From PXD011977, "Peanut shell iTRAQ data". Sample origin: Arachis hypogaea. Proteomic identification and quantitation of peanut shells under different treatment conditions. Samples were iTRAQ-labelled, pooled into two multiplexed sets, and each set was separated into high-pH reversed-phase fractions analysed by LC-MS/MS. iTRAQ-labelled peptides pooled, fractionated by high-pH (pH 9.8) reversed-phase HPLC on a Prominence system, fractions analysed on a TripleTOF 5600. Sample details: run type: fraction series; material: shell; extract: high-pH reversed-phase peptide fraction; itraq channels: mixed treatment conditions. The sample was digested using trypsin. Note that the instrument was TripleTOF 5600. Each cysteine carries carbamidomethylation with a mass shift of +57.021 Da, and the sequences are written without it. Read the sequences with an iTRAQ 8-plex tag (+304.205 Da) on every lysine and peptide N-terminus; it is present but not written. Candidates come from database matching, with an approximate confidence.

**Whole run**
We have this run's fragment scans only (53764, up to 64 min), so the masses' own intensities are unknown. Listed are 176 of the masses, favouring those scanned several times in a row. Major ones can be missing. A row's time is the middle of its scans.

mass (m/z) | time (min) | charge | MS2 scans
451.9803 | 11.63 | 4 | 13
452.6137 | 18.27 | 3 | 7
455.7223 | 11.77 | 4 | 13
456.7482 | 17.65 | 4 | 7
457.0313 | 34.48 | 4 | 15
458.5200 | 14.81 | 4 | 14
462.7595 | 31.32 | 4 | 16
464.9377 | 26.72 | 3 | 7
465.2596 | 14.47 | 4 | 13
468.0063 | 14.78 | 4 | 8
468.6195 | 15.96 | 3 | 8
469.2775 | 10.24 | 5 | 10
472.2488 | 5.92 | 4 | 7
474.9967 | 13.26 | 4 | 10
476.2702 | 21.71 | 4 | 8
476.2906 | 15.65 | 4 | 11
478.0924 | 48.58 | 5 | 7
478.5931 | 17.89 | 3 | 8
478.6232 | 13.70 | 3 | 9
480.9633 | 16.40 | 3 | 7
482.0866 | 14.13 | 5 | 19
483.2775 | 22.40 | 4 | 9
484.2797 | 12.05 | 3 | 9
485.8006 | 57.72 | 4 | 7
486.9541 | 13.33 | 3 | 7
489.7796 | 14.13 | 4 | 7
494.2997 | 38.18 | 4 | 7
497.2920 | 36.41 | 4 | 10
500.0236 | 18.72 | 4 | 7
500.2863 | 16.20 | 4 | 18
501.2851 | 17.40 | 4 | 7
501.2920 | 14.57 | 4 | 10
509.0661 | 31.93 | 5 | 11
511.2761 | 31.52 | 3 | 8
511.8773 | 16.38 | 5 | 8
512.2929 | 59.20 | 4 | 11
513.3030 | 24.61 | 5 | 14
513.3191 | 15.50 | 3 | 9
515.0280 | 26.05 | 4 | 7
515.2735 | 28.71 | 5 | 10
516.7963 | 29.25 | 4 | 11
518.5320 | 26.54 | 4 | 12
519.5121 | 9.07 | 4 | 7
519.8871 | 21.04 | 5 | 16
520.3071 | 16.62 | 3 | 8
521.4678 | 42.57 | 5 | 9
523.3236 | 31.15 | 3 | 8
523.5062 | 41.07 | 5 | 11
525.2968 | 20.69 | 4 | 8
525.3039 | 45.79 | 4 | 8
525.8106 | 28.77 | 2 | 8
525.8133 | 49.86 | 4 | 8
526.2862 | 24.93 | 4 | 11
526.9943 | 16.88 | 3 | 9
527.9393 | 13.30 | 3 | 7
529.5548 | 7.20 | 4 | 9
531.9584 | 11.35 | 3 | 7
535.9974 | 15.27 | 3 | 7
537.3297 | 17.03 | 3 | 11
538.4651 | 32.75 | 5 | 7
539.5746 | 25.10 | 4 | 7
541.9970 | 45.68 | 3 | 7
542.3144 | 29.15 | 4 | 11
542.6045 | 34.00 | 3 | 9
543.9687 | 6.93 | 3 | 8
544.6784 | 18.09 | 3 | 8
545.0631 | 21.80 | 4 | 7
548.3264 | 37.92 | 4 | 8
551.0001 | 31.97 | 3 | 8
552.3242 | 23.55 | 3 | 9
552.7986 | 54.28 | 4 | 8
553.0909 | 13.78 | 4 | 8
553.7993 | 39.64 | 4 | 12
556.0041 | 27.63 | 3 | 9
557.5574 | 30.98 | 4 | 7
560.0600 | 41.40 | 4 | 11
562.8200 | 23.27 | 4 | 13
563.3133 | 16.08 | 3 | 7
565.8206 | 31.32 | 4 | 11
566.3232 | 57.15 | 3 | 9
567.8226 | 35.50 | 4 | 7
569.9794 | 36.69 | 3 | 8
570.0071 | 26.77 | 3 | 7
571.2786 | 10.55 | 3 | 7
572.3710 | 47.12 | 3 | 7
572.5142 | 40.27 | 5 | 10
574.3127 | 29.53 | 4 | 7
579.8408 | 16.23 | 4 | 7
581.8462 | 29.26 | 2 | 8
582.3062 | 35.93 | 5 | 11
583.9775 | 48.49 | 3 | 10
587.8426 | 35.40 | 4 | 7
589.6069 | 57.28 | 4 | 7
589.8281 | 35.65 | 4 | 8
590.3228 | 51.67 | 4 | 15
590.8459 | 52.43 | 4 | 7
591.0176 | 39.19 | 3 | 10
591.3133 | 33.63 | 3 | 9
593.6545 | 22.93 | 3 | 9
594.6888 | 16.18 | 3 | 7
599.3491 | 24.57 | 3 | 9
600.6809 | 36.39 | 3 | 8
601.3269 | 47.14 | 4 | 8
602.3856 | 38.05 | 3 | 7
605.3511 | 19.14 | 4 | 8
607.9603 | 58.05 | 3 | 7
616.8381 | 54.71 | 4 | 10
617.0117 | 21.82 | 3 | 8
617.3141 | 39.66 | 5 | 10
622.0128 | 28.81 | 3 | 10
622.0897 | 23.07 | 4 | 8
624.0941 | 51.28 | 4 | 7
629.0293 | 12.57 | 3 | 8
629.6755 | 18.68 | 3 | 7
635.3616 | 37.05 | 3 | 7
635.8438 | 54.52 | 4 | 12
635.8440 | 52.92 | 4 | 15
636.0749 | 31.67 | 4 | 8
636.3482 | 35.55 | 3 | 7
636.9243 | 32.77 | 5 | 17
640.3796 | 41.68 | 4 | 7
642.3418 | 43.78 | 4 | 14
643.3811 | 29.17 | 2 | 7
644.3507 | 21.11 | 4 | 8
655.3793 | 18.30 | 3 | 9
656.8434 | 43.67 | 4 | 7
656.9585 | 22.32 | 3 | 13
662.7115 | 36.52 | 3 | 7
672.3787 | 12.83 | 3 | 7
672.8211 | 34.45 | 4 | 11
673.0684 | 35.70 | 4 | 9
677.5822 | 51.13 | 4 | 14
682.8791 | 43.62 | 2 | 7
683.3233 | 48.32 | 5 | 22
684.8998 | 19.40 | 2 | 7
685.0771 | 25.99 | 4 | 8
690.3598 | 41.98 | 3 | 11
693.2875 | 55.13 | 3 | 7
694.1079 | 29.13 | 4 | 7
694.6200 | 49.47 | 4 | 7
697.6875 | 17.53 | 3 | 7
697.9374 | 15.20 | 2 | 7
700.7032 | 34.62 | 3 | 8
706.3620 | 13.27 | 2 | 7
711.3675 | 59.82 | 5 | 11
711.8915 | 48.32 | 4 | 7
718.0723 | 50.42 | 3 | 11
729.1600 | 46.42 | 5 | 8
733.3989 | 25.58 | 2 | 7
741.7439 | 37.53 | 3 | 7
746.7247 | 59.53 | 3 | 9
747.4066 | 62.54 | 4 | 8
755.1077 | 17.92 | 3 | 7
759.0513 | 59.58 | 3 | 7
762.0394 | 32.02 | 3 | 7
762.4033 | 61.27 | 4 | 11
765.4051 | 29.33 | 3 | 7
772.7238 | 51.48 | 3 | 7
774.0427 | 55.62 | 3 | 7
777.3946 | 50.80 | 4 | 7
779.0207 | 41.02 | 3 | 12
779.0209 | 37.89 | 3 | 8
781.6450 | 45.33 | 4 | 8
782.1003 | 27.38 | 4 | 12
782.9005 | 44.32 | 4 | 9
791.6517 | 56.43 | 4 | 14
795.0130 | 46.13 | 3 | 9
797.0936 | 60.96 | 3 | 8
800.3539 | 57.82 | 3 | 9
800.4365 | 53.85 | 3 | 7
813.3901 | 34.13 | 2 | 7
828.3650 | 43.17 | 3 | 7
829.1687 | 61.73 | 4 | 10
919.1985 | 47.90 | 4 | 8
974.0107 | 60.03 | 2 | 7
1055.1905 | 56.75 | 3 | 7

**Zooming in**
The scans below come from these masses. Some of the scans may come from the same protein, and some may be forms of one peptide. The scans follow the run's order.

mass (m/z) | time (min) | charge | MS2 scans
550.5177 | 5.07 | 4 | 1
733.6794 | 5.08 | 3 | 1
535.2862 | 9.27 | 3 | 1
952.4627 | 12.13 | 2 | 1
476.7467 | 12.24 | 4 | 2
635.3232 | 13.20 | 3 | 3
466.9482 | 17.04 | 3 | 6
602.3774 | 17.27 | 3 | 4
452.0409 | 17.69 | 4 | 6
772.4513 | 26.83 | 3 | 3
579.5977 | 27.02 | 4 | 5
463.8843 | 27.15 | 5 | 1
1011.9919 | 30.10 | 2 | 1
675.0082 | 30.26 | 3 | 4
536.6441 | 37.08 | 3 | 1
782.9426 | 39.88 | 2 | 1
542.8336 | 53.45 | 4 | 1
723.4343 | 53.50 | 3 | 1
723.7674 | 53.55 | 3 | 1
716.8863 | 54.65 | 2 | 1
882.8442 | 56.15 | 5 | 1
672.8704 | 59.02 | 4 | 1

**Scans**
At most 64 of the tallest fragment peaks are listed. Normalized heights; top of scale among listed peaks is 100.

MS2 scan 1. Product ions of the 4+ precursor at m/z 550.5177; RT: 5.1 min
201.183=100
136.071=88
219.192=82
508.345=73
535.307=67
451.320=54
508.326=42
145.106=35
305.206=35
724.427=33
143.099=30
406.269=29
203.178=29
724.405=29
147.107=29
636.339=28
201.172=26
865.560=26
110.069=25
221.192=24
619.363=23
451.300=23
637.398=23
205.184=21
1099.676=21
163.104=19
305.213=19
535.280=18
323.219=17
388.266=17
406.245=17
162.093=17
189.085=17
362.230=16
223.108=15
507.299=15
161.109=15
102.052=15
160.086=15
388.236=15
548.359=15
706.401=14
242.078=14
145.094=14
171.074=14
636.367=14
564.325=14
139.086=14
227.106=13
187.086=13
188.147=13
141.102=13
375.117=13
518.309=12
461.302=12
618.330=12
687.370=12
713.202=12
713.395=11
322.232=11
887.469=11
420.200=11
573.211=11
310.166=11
Labelled peaks: {"y1 +K": 451.320, "y2 +G": 508.345, "y4 +SE": 724.405, "y5 +Y": 887.469, "b2 +TE": 535.307, "b3 +T": 636.339, "y3-H2O": 619.363, "y4-H2O": 706.401, "b3-H2O": 618.330, "a2": 507.299, "tag ion": 305.213}
Plausible peptides:
1) TETSN[+0.9840]GDSGASYSEGK	low, 45%
2) TETSNGDSGASYSEGK isolated at M+1	very low, 35%
Source protein: VHS domain-containing protein (DS421_19g639300, A0A6B9V3C6)

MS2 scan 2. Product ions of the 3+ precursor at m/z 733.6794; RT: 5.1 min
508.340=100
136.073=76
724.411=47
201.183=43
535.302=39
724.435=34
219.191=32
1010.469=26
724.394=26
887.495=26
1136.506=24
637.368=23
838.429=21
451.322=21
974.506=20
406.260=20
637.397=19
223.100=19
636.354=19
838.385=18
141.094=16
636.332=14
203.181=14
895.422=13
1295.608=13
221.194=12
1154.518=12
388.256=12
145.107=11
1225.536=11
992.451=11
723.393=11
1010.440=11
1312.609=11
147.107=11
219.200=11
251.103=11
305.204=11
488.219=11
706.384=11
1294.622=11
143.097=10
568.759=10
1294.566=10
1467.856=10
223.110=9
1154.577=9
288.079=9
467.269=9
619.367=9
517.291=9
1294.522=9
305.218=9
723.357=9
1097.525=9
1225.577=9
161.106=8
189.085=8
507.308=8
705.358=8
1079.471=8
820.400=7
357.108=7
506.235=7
Labelled peaks: {"y1 +K": 451.322, "y2 +G": 508.340, "y4 +SE": 724.411, "y5 +Y": 887.495, "y6 +S": 974.506, "b1 +T": 406.260, "b2 +E": 535.302, "b3 +T": 636.354, "b4 +S": 723.393, "b6 +N[+0.9840]G": 895.422, "b7 +D": 1010.469, "b9 +SG": 1154.518, "b10 +A": 1225.536, "y3-H2O": 619.367, "b2-H2O": 517.291, "b4-H2O": 705.358, "b5-H2O": 820.400, "b7-H2O": 992.451, "b8-H2O": 1079.471, "b9-H2O": 1136.506, "b11-H2O": 1294.566, "a2": 507.308, "int TS": 189.085, "int SY": 251.103, "Imm-Y": 136.073}
Plausible peptides:
1) TETSN[+0.9840]GDSGASYSEGK	very high, 98%
Source protein: VHS domain-containing protein (DS421_19g639300, A0A6B9V3C6)

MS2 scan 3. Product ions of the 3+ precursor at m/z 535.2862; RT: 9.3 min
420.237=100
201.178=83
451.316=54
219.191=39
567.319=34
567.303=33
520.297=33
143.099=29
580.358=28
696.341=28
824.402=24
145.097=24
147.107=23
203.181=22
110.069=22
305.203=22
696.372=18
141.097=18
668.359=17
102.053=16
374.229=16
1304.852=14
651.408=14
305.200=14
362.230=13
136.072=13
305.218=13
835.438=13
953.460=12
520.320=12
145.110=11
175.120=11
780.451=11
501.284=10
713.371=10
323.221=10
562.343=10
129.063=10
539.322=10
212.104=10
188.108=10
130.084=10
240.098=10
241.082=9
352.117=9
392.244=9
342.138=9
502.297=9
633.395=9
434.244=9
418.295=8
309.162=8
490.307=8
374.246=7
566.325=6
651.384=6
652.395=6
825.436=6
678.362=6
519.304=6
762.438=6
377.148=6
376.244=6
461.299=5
Labelled peaks: {"y1 +K": 451.316, "y3 +DM[+15.9949]": 713.371, "b1 +S": 392.244, "b2 +Q": 520.297, "b3 +L": 633.395, "b4 +E": 762.438, "y3-NH3": 696.341, "y4-H2O": 824.402, "y5-H2O": 953.460, "b2-H2O": 502.297}
Plausible peptides:
1) SQLEEDM[+15.9949]K	very high, 99%
Source protein: AAA+ ATPase domain-containing protein (Ahy_B03g064285, A0A444ZZA4)

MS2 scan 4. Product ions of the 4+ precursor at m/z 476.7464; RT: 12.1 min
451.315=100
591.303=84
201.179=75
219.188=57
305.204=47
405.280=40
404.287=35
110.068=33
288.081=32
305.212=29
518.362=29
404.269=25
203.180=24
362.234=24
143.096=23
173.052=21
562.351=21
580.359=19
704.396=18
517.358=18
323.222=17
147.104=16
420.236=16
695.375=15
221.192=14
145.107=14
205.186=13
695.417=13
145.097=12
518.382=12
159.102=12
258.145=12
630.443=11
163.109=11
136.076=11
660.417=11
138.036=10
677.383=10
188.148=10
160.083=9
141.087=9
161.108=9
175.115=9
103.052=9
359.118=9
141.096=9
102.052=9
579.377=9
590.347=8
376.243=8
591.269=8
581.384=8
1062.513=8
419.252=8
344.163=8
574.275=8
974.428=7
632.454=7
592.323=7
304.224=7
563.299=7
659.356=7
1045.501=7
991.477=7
Labelled peaks: {"y1 +K": 451.315, "y2 +E": 580.359, "y3 +D": 695.375, "b1 +G": 362.234, "b3 +DN": 591.303, "b4 +I": 704.396, "b7 +N[+0.9840]GD": 991.477, "b8 +A": 1062.513, "y2-H2O": 562.351, "y3-H2O": 677.383, "b3-NH3": 574.275, "b7-NH3": 974.428, "a3": 563.299, "int N[+0.9840]GD": 288.081, "int N[+0.9840]GDA": 359.118, "tag ion": 305.212}
Plausible peptides:
1) GDNIN[+0.9840]GDAFDEK	low, 50%
2) GDNINGDAFDEK isolated at M+1	low, 40%
Source protein: Phospho-2-dehydro-3-deoxyheptonate aldolase (Ahy_B10g101915, A0A444X0M0)

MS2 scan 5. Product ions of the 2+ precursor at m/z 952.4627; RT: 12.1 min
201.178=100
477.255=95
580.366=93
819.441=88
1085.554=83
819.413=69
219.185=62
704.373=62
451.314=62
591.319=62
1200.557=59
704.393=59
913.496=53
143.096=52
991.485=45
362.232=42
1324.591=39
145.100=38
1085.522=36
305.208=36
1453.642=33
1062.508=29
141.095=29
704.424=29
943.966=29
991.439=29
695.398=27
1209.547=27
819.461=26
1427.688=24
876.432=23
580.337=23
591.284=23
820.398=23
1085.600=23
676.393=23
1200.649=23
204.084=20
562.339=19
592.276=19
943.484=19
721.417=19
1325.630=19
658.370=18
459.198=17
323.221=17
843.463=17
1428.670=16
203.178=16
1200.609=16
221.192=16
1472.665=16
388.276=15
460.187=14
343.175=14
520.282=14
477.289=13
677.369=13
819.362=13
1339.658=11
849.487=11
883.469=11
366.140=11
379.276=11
Labelled peaks: {"y1 +K": 451.314, "y2 +E": 580.366, "y3 +D": 695.398, "y5 +AF": 913.496, "y7 +GD": 1085.554, "y8 +N[+0.9840]": 1200.557, "y10 +NI": 1427.688, "b1 +G": 362.232, "b2 +D": 477.255, "b4 +NI": 704.393, "b5 +N[+0.9840]": 819.413, "b6 +G": 876.432, "b8 +DA": 1062.508, "b9 +F": 1209.547, "b10 +D": 1324.591, "b11 +E": 1453.642, "y2-H2O": 562.339, "y3-H2O": 677.369, "y8-NH3 2+": 592.276, "a4": 676.393, "precursor-H2O 2+": 943.484, "precursor-NH3 2+": 943.966}
Plausible peptides:
1) GDNIN[+0.9840]GDAFDEK	very high, 99%
Source protein: Phospho-2-dehydro-3-deoxyheptonate aldolase (Ahy_B10g101915, A0A444X0M0)

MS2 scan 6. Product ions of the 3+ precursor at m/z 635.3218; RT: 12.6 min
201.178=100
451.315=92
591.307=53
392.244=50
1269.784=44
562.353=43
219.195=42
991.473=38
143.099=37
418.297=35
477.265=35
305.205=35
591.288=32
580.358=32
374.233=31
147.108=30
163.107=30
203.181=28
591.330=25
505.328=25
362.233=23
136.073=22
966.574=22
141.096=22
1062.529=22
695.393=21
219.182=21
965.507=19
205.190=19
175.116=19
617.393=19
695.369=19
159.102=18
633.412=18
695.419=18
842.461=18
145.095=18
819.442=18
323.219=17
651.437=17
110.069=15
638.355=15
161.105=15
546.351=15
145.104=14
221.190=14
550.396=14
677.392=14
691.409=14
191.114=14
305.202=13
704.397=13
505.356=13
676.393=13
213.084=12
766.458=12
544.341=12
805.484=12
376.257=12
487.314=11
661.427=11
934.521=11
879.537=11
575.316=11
The same neutral mass as scan 5, at another charge and at about the same time. The peaks in common include scan 5's b1, b2, b4, y1, y2 and y3.
Labelled peaks: {"y1 +K": 451.315, "y2 +E": 580.358, "y3 +D": 695.393, "y4 +F": 842.461, "b1 +G": 362.233, "b2 +D": 477.265, "b3 +N": 591.307, "b4 +I": 704.397, "b7 +N[+0.9840]GD": 991.473, "y2-H2O": 562.353, "y3-H2O": 677.392, "a4": 676.393}
Plausible peptides:
1) GDNIN[+0.9840]GDAFDEK	high, 90%
Source protein: Phospho-2-dehydro-3-deoxyheptonate aldolase (Ahy_B10g101915, A0A444X0M0)

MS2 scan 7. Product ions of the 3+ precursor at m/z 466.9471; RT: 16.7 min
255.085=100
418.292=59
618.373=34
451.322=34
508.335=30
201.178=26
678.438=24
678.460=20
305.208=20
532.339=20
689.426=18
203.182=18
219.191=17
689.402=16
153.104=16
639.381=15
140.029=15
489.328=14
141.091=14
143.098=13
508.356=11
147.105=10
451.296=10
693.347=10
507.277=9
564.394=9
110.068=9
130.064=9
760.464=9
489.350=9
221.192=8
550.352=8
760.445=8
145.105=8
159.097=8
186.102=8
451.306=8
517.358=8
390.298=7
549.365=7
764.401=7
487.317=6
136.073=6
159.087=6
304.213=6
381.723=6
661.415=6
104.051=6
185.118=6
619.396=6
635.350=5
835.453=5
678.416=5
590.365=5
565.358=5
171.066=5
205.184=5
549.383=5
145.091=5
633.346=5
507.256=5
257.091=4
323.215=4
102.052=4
Labelled peaks: {"y1 +K": 451.322, "y2 +G": 508.335, "y3 +M": 639.381, "b1 +L": 418.292, "b2 +A": 489.328, "b3 +E": 618.373, "b4 +A": 689.402, "b5 +A": 760.445, "a1": 390.298, "a4": 661.415, "Imm-M": 104.051, "tag ion": 305.208}
Plausible peptides:
1) LAEAAMGK	very high, 99%
Source protein: Phospho-2-dehydro-3-deoxyheptonate aldolase (Ahy_B10g101915, A0A444X0M0)

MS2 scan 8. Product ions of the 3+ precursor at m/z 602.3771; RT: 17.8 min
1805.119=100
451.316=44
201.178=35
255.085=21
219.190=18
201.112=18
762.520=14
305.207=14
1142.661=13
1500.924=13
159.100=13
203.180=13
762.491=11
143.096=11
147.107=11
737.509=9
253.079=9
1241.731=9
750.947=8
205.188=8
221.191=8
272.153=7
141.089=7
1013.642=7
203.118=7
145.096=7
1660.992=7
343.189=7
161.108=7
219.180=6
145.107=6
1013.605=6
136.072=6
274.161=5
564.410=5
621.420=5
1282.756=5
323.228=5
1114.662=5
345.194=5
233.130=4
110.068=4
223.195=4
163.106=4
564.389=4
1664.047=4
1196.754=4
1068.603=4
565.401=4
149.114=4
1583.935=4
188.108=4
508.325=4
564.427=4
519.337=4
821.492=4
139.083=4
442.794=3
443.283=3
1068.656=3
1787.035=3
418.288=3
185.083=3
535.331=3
Labelled peaks: {"y1 +K": 451.316, "b1 +K": 737.509, "b2 2+ +F": 442.794, "b4 +EE": 1142.661, "b5 +V": 1241.731, "a4": 1114.662, "precursor": 1805.119}
Plausible peptides:
1) KFEEVLK	high, 95%
Source protein: Dienelactone hydrolase domain-containing protein (Ahy_B01g055833, A0A445AXA6)

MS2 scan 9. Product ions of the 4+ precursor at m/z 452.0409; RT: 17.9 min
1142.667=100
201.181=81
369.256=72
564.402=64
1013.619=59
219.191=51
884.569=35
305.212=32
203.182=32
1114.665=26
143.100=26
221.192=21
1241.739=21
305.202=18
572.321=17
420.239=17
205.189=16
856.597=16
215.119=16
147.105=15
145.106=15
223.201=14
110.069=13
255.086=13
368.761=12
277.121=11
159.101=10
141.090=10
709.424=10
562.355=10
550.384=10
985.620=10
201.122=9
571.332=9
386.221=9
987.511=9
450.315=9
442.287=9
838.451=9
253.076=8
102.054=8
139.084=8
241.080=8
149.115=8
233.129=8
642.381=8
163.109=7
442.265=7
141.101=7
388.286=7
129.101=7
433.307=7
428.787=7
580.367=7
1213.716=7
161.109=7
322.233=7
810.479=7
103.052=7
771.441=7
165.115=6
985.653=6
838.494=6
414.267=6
Labelled peaks: {"y2 +LK": 564.402, "b1 2+ +K": 369.256, "b2 +F": 884.569, "b3 +E": 1013.619, "b4 +E": 1142.667, "b5 +V": 1241.739, "y1-H2O": 433.307, "a2": 856.597, "a3": 985.620, "a4": 1114.665, "Imm-E": 102.054, "tag ion": 305.212}
Plausible peptides:
1) KFEEVLK	high, 90%
Source protein: Dienelactone hydrolase domain-containing protein (Ahy_B01g055833, A0A445AXA6)

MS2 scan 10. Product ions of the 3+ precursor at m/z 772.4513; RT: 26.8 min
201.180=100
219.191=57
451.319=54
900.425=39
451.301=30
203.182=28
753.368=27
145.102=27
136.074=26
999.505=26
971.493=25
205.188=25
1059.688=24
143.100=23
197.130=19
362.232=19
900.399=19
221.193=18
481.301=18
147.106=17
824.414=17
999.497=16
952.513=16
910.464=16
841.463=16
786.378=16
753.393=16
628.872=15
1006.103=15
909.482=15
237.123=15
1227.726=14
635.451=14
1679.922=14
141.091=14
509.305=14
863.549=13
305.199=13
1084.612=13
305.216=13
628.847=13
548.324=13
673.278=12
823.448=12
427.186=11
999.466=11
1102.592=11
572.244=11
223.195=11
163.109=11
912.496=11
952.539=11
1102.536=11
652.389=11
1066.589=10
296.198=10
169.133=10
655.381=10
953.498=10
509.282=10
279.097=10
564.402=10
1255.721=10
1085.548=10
Labelled peaks: {"y1 +K": 451.319, "y2 +L": 564.402, "y3 +A": 635.451, "y5 +VE": 863.549, "y7 +PV": 1059.688, "b1 +G": 362.232, "b2 +F": 509.305, "b4 +ED": 753.368, "b5 +A": 824.414, "b6 2+ +K": 628.847, "a2": 481.301, "tag ion": 305.216}
Plausible peptides:
1) GFEDAKPVVEALK	very high, 99%
Source protein: Dienelactone hydrolase domain-containing protein (Ahy_B01g055833, A0A445AXA6)

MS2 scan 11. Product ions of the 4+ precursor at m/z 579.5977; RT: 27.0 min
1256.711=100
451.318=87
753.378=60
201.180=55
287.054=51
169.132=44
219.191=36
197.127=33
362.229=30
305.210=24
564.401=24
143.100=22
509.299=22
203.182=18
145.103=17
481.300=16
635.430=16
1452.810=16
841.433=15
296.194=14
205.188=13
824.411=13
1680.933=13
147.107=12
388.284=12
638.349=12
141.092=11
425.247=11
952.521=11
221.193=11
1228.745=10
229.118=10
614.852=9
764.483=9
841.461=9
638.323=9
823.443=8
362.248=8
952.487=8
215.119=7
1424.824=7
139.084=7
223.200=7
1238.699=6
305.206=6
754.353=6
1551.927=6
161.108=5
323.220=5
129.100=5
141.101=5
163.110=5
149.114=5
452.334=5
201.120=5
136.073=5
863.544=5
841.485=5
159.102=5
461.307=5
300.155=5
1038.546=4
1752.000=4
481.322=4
Same neutral mass as scan 10, at another charge and at about the same time. The peaks in common include that scan's b1, b2, b4, b5, y1, y2 and y5.
Labelled peaks: {"y1 +K": 451.318, "y2 +L": 564.401, "y3 +A": 635.430, "y4 +E": 764.483, "y5 +V": 863.544, "b1 +G": 362.229, "b2 +F": 509.299, "b3 +E": 638.349, "b4 +D": 753.378, "b5 +A": 824.411, "b6 +K": 1256.711, "b8 +PV": 1452.810, "b9 +V": 1551.927, "b10 +E": 1680.933, "b11 +A": 1752.000, "b6-H2O": 1238.699, "a2": 481.300, "a8": 1424.824, "int PV-CO": 169.132, "int PV": 197.127, "int VE": 229.118, "int PVV": 296.194, "int VEA": 300.155, "tag ion": 305.210}
Plausible peptides:
1) GFEDAKPVVEALK	very high, 99%
Source protein: Dienelactone hydrolase domain-containing protein (Ahy_B01g055833, A0A445AXA6)

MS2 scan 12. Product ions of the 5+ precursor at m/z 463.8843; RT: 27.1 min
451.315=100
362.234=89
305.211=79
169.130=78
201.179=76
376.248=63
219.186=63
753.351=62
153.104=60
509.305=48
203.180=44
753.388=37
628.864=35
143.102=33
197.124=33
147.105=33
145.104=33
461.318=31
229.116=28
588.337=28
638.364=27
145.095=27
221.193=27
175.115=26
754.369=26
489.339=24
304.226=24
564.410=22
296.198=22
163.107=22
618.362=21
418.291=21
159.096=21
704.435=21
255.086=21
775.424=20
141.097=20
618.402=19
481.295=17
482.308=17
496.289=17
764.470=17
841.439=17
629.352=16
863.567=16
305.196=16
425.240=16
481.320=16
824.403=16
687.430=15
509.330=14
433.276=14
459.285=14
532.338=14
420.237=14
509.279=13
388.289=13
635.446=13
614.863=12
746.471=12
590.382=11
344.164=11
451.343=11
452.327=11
The same neutral mass as scan 11, at another charge and at about the same time. Recurring here: scan 11's b1, b2, b4, b5, y1, y2 and y4.
Labelled peaks: {"y1 +K": 451.315, "y2 +L": 564.410, "y3 +A": 635.446, "y4 +E": 764.470, "y5 +V": 863.567, "b1 +G": 362.234, "b2 +F": 509.305, "b4 +ED": 753.388, "b5 +A": 824.403, "b6 2+ +K": 628.864, "y3-NH3": 618.402, "y4-H2O": 746.471, "int PVV": 296.198, "int PVVE": 425.240}
Plausible peptides:
1) GFEDAKPVVEALK	very high, 99%
Source protein: Dienelactone hydrolase domain-containing protein (Ahy_B01g055833, A0A445AXA6)

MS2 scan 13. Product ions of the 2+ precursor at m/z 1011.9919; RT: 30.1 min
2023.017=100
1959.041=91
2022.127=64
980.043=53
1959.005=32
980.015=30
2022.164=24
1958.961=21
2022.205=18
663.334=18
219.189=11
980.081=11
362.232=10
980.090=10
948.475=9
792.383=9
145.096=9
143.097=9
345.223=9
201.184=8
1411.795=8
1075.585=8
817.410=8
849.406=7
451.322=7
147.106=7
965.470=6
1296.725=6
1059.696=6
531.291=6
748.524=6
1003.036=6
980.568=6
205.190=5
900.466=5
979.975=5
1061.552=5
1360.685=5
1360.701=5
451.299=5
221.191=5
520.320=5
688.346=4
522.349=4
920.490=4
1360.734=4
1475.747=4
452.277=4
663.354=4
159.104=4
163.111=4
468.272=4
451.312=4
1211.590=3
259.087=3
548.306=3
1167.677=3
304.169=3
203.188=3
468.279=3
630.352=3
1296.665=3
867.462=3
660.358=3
Labelled peaks: {"y3 +VAR": 345.223, "y5 +GE": 531.291, "y6 +V": 630.352, "y13": 1360.685, "b1 +G": 362.232, "b2 +W": 548.306, "b3 +D": 663.334, "b4 +E": 792.383, "b5 +G": 849.406, "b6 +V": 948.475, "b7 +L": 1061.552, "a2": 520.320, "precursor-CH4SO 2+": 980.015, "precursor": 2023.017}
Plausible peptides:
1) GWDEGVLGM[+15.9949]QVGEVAR	high, 90%
Source protein: peptidylprolyl isomerase (Ahy_A10g050846, A0A445BAK9)

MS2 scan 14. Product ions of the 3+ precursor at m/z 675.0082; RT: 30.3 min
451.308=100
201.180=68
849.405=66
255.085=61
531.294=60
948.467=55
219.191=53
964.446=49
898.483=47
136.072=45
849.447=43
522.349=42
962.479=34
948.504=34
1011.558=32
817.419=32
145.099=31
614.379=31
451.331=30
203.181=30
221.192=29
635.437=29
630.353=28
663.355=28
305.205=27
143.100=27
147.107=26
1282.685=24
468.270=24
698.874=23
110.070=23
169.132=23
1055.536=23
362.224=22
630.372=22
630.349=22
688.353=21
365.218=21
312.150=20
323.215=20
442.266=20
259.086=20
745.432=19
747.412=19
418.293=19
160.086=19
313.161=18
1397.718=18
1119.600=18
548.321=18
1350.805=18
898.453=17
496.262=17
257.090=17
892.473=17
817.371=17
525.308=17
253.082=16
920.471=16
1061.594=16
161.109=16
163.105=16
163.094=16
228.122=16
Same neutral mass as scan 13, at another charge and at about the same time. The peaks in common include that scan's b5, b6, y5 and y6.
Labelled peaks: {"y5": 531.294, "y6 +V": 630.353, "y9 +GM[+15.9949]Q": 962.479, "b2 +GW": 548.321, "b5 +DEG": 849.405, "b6 +V": 948.467, "y9-CH4SO": 898.483, "y10-CH4SO": 1011.558}
Plausible peptides:
1) GWDEGVLGM[+15.9949]QVGEVAR	high, 90%
Source protein: peptidylprolyl isomerase (Ahy_A10g050846, A0A445BAK9)

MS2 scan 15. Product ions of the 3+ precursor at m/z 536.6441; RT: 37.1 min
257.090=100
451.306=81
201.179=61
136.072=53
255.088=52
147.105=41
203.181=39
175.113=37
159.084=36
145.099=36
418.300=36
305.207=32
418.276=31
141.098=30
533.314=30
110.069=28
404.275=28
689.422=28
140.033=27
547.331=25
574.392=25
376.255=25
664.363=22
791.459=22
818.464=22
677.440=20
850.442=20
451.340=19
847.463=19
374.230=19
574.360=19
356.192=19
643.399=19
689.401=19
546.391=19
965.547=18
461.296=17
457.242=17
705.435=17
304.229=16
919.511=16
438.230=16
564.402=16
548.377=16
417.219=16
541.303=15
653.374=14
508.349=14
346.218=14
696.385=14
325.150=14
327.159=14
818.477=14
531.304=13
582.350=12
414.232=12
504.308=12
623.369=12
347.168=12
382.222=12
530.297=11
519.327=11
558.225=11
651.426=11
Labelled peaks: {"y4": 530.297, "y5 +L": 643.399, "y7 +EF": 919.511, "b2 +RL": 574.392, "b3 +D": 689.422, "b4 +E": 818.464, "b5 +F": 965.547, "b6-NH3 2+": 531.304}
Plausible peptides:
1) RLDEFLNQLR	low, 50%
Source protein: RNA helicase (Ahy_A03g013368, A0A445DVI1), if the peptide is right

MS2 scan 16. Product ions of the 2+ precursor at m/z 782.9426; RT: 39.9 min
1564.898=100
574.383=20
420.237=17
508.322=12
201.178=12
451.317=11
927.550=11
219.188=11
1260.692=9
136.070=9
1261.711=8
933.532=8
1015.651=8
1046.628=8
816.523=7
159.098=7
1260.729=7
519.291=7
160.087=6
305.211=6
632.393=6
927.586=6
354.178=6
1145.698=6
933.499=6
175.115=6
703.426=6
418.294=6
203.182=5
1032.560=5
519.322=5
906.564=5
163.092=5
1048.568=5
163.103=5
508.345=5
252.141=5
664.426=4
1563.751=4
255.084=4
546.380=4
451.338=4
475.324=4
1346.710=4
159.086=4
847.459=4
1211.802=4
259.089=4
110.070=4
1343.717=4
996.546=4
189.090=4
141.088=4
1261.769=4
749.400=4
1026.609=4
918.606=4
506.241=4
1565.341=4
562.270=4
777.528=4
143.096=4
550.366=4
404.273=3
Labelled peaks: {"y7": 749.400, "y9 +AL": 933.499, "b1 +D": 420.237, "b3 +VI": 632.393, "b4 +A": 703.426, "b5 +L": 816.523, "y5-NH3": 562.270, "precursor": 1564.898, "tag ion": 305.211}
Plausible peptides:
1) DVIALLGGPSYR	high, 90%
Source protein: Peroxidase (Ahy_A06g029711, A0A445CU35)

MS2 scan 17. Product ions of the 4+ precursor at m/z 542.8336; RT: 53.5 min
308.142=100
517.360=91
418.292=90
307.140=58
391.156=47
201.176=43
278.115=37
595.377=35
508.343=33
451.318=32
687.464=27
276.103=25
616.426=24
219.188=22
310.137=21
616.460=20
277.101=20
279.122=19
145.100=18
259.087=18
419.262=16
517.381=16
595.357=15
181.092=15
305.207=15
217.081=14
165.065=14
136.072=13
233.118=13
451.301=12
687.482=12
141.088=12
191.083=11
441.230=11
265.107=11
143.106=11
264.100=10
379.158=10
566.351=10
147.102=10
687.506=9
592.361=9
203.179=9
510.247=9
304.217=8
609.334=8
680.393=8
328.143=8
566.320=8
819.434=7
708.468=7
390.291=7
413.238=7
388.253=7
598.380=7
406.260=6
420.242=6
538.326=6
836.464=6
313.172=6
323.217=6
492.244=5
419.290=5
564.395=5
Labelled peaks: {"y1 +K": 451.318, "y2 +G": 508.343, "y3 +S": 595.377, "y4 +I": 708.468, "b1 +L": 418.292, "b2 +V": 517.360, "b3 +V": 616.426, "b4 +A": 687.464, "y5-H2O 2+": 419.262, "precursor-H2O 4+": 538.326, "int PTEL": 441.230}
Plausible peptides:
1) LVVAPTELSVFISGK	very high, 99%
Source protein: AAA+ ATPase domain-containing protein (Ahy_A07g032903, A0A445C7Y3)

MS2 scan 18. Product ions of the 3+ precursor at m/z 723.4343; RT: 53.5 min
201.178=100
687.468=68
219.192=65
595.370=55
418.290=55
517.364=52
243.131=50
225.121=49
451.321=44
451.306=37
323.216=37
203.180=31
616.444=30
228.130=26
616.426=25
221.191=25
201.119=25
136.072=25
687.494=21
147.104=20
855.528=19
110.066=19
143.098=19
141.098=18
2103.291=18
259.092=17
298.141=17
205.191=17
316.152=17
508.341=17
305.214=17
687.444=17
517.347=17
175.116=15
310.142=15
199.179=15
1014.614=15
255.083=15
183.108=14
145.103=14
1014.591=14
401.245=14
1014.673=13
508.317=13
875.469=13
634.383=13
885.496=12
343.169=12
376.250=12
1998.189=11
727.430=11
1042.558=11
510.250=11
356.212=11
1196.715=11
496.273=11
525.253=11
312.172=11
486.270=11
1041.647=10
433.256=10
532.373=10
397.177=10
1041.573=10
The same neutral mass as scan 17, in a different charge state and at about the same time. Shared peaks include scan 17's b1, b2, b3, b4, y1, y2 and y3.
Labelled peaks: {"y1 +K": 451.321, "y2 +G": 508.341, "y3 +S": 595.370, "y5 +FI": 855.528, "b1 +L": 418.290, "b2 +V": 517.364, "b3 +V": 616.426, "b4 +A": 687.468, "b7 +PTE": 1014.614, "b9-H2O": 1196.715, "tag ion": 305.214}
Plausible peptides:
1) LVVAPTELSVFISGK	very high, 99%
Source protein: AAA+ ATPase domain-containing protein (Ahy_A07g032903, A0A445C7Y3)

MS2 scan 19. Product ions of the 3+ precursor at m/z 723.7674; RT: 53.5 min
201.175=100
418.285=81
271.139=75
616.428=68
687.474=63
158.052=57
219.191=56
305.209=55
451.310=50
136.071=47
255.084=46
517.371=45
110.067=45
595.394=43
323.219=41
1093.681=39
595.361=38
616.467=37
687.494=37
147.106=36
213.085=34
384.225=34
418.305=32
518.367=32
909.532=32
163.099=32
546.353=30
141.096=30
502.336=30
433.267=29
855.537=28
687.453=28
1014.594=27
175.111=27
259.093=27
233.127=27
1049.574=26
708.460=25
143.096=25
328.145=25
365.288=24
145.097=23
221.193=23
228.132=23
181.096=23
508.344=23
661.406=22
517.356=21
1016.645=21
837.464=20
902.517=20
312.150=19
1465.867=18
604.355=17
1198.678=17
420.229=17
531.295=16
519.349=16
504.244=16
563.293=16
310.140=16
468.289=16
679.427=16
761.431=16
Labelled peaks: {"y1 +K": 451.310, "y2 +G": 508.344, "y3 +S": 595.361, "y4 +I": 708.460, "y5 +F": 855.537, "b2 +LV": 517.371, "b3 +V": 616.428, "b4 +A": 687.474, "b7 +PTE": 1014.594}
Plausible peptides:
1) LVVAPTELSVFISGK isolated at M+1	very high, 99%
Source protein: AAA+ ATPase domain-containing protein (Ahy_A07g032903, A0A445C7Y3)

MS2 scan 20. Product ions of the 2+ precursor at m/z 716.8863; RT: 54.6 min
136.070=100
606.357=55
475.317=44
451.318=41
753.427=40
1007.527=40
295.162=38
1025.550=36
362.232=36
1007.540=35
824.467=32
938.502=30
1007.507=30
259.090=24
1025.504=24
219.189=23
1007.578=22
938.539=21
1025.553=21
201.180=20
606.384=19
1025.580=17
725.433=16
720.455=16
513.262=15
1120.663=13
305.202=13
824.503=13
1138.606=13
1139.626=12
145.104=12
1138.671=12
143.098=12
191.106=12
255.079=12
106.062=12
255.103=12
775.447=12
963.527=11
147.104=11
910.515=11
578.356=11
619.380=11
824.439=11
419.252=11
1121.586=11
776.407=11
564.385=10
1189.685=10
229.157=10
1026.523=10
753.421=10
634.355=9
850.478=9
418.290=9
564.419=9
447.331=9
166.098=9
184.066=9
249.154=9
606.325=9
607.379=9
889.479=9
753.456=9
Labelled peaks: {"y2 +YL": 295.162, "b1 +G": 362.232, "b2 +I": 475.317, "b3 +M": 606.357, "b4 +F": 753.427, "b5 +A": 824.467, "b6 +N": 938.502, "b7 +S": 1025.550, "b8 +L": 1138.606, "b7-H2O": 1007.527, "b8-NH3": 1121.586, "a2": 447.331, "a3": 578.356, "a4": 725.433, "a6": 910.515}
Plausible peptides:
1) GIMFANSLYL	very high, 99%
Source protein: RNA helicase (Ahy_A03g013368, A0A445DVI1)

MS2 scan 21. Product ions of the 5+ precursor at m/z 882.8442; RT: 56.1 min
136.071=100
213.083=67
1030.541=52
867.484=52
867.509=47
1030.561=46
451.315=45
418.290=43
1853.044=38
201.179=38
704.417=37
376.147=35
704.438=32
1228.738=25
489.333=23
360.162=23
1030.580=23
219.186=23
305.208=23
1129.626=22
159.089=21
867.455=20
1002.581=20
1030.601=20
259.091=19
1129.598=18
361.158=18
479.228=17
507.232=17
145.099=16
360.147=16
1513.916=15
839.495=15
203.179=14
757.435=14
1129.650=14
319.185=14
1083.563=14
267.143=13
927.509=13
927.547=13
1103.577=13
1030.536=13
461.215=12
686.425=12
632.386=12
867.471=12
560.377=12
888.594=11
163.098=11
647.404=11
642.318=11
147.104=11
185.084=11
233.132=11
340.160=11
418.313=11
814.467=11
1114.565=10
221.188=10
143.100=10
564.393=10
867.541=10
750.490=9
Labelled peaks: {"y1 +K": 451.315, "y2 +L": 564.393, "y3 +W": 750.490, "y10 2+": 757.435, "y11 2+ +N": 814.467, "y13 +PQ": 1853.044, "b1 +I": 418.290, "b2 +A": 489.333, "b3 +A": 560.377, "b4 +S": 647.404, "b5 +G": 704.417, "b6 +Y": 867.484, "b7 +Y": 1030.561, "b8 +V": 1129.626, "y7-NH3": 1129.650, "b5-H2O": 686.425, "a6": 839.495, "int PQN": 340.160, "Imm-W": 159.089}
Plausible peptides:
1) IAASGYYVVVPDFFYGEPYDPQNPNRPIGEWLK	high, 90%
Source protein: a variant or close relative of Dienelactone hydrolase domain-containing protein (Ahy_B01g055833, A0A445AXA6)

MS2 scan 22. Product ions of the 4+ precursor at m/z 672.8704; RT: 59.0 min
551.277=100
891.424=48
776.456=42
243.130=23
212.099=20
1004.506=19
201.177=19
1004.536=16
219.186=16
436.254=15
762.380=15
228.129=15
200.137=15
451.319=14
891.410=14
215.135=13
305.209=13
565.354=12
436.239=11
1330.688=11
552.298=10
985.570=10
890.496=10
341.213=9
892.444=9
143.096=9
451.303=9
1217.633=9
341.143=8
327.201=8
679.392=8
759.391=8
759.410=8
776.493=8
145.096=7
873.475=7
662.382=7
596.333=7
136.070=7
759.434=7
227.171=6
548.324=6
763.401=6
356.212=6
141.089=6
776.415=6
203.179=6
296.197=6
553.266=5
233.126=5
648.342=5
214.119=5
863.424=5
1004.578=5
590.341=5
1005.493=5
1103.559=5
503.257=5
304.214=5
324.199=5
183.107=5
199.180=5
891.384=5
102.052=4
Labelled peaks: {"y1 +K": 451.319, "y2 +N": 565.354, "y3 +N": 679.392, "y4 +P": 776.456, "y5 +N": 890.496, "b1 +M": 436.254, "b2 +D": 551.277, "b3 +P": 648.342, "b4 +N": 762.380, "b5 +E": 891.424, "b6 +L": 1004.506, "b7 +V": 1103.559, "b8 +N": 1217.633, "b9 +L": 1330.688, "y2-NH3": 548.324, "y3-NH3": 662.382, "y4-NH3": 759.434, "y5-NH3": 873.475, "a5": 863.424, "int VN": 214.119, "int LVN": 327.201, "int PNE": 341.143}
Plausible peptides:
1) MDPNELVNLIEILNPNNK	very high, 99%
Source protein: Phospho-2-dehydro-3-deoxyheptonate aldolase (Ahy_B10g101915, A0A444X0M0)

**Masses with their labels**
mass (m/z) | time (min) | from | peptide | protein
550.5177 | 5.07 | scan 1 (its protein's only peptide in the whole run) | TETSN[+0.9840]GDSGASYSEGK (uncertain) | VHS domain-containing protein (A0A6B9V3C6) (rests on one peptide)
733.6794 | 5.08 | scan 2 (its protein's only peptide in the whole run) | TETSN[+0.9840]GDSGASYSEGK | VHS domain-containing protein (A0A6B9V3C6) (rests on one peptide)
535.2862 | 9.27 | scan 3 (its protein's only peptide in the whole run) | SQLEEDM[+15.9949]K | AAA+ ATPase domain-containing protein (A0A444ZZA4) (rests on one peptide)
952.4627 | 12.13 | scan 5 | GDNIN[+0.9840]GDAFDEK | Phospho-2-dehydro-3-deoxyheptonate aldolase (A0A444X0M0)
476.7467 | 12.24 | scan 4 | GDNIN[+0.9840]GDAFDEK (uncertain) | Phospho-2-dehydro-3-deoxyheptonate aldolase (A0A444X0M0)
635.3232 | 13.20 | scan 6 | GDNIN[+0.9840]GDAFDEK | Phospho-2-dehydro-3-deoxyheptonate aldolase (A0A444X0M0)
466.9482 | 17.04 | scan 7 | LAEAAMGK | Phospho-2-dehydro-3-deoxyheptonate aldolase (A0A444X0M0)
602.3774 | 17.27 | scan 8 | KFEEVLK | Dienelactone hydrolase domain-containing protein (A0A445AXA6)
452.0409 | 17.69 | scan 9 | KFEEVLK | Dienelactone hydrolase domain-containing protein (A0A445AXA6)
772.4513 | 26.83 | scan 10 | GFEDAKPVVEALK | Dienelactone hydrolase domain-containing protein (A0A445AXA6)
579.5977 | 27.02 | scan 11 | GFEDAKPVVEALK | Dienelactone hydrolase domain-containing protein (A0A445AXA6)
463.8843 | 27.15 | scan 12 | GFEDAKPVVEALK | Dienelactone hydrolase domain-containing protein (A0A445AXA6)
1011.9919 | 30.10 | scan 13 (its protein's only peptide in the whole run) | GWDEGVLGM[+15.9949]QVGEVAR | peptidylprolyl isomerase (A0A445BAK9) (rests on one peptide)
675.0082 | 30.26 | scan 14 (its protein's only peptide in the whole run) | GWDEGVLGM[+15.9949]QVGEVAR | peptidylprolyl isomerase (A0A445BAK9) (rests on one peptide)
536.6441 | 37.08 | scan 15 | RLDEFLNQLR (uncertain) | RNA helicase (A0A445DVI1), if the peptide is right
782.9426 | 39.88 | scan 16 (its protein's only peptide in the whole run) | DVIALLGGPSYR | Peroxidase (A0A445CU35) (rests on one peptide)
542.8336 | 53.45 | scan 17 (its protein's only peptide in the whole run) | LVVAPTELSVFISGK | AAA+ ATPase domain-containing protein (A0A445C7Y3) (rests on one peptide)
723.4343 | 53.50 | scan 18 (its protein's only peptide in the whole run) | LVVAPTELSVFISGK | AAA+ ATPase domain-containing protein (A0A445C7Y3) (rests on one peptide)
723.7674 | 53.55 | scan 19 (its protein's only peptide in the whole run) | LVVAPTELSVFISGK isolated at M+1 | AAA+ ATPase domain-containing protein (A0A445C7Y3) (rests on one peptide)
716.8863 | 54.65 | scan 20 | GIMFANSLYL | RNA helicase (A0A445DVI1)
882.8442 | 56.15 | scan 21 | IAASGYYVVVPDFFYGEPYDPQNPNRPIGEWLK | a variant or close relative of Dienelactone hydrolase domain-containing protein (A0A445AXA6)
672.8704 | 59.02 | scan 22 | MDPNELVNLIEILNPNNK | Phospho-2-dehydro-3-deoxyheptonate aldolase (A0A444X0M0)

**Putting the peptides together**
- Scans 4, 5, 6, 7 and 22: 3 peptides of Phospho-2-dehydro-3-deoxyheptonate aldolase (Ahy_B10g101915, A0A444X0M0). These scans cover residues 124-131, 205-216 and 366-383 of its 531 residues.
- Scans 8, 9, 10, 11, 12 and 21: 3 peptides of Dienelactone hydrolase domain-containing protein (Ahy_B01g055833, A0A445AXA6) or of its close relatives.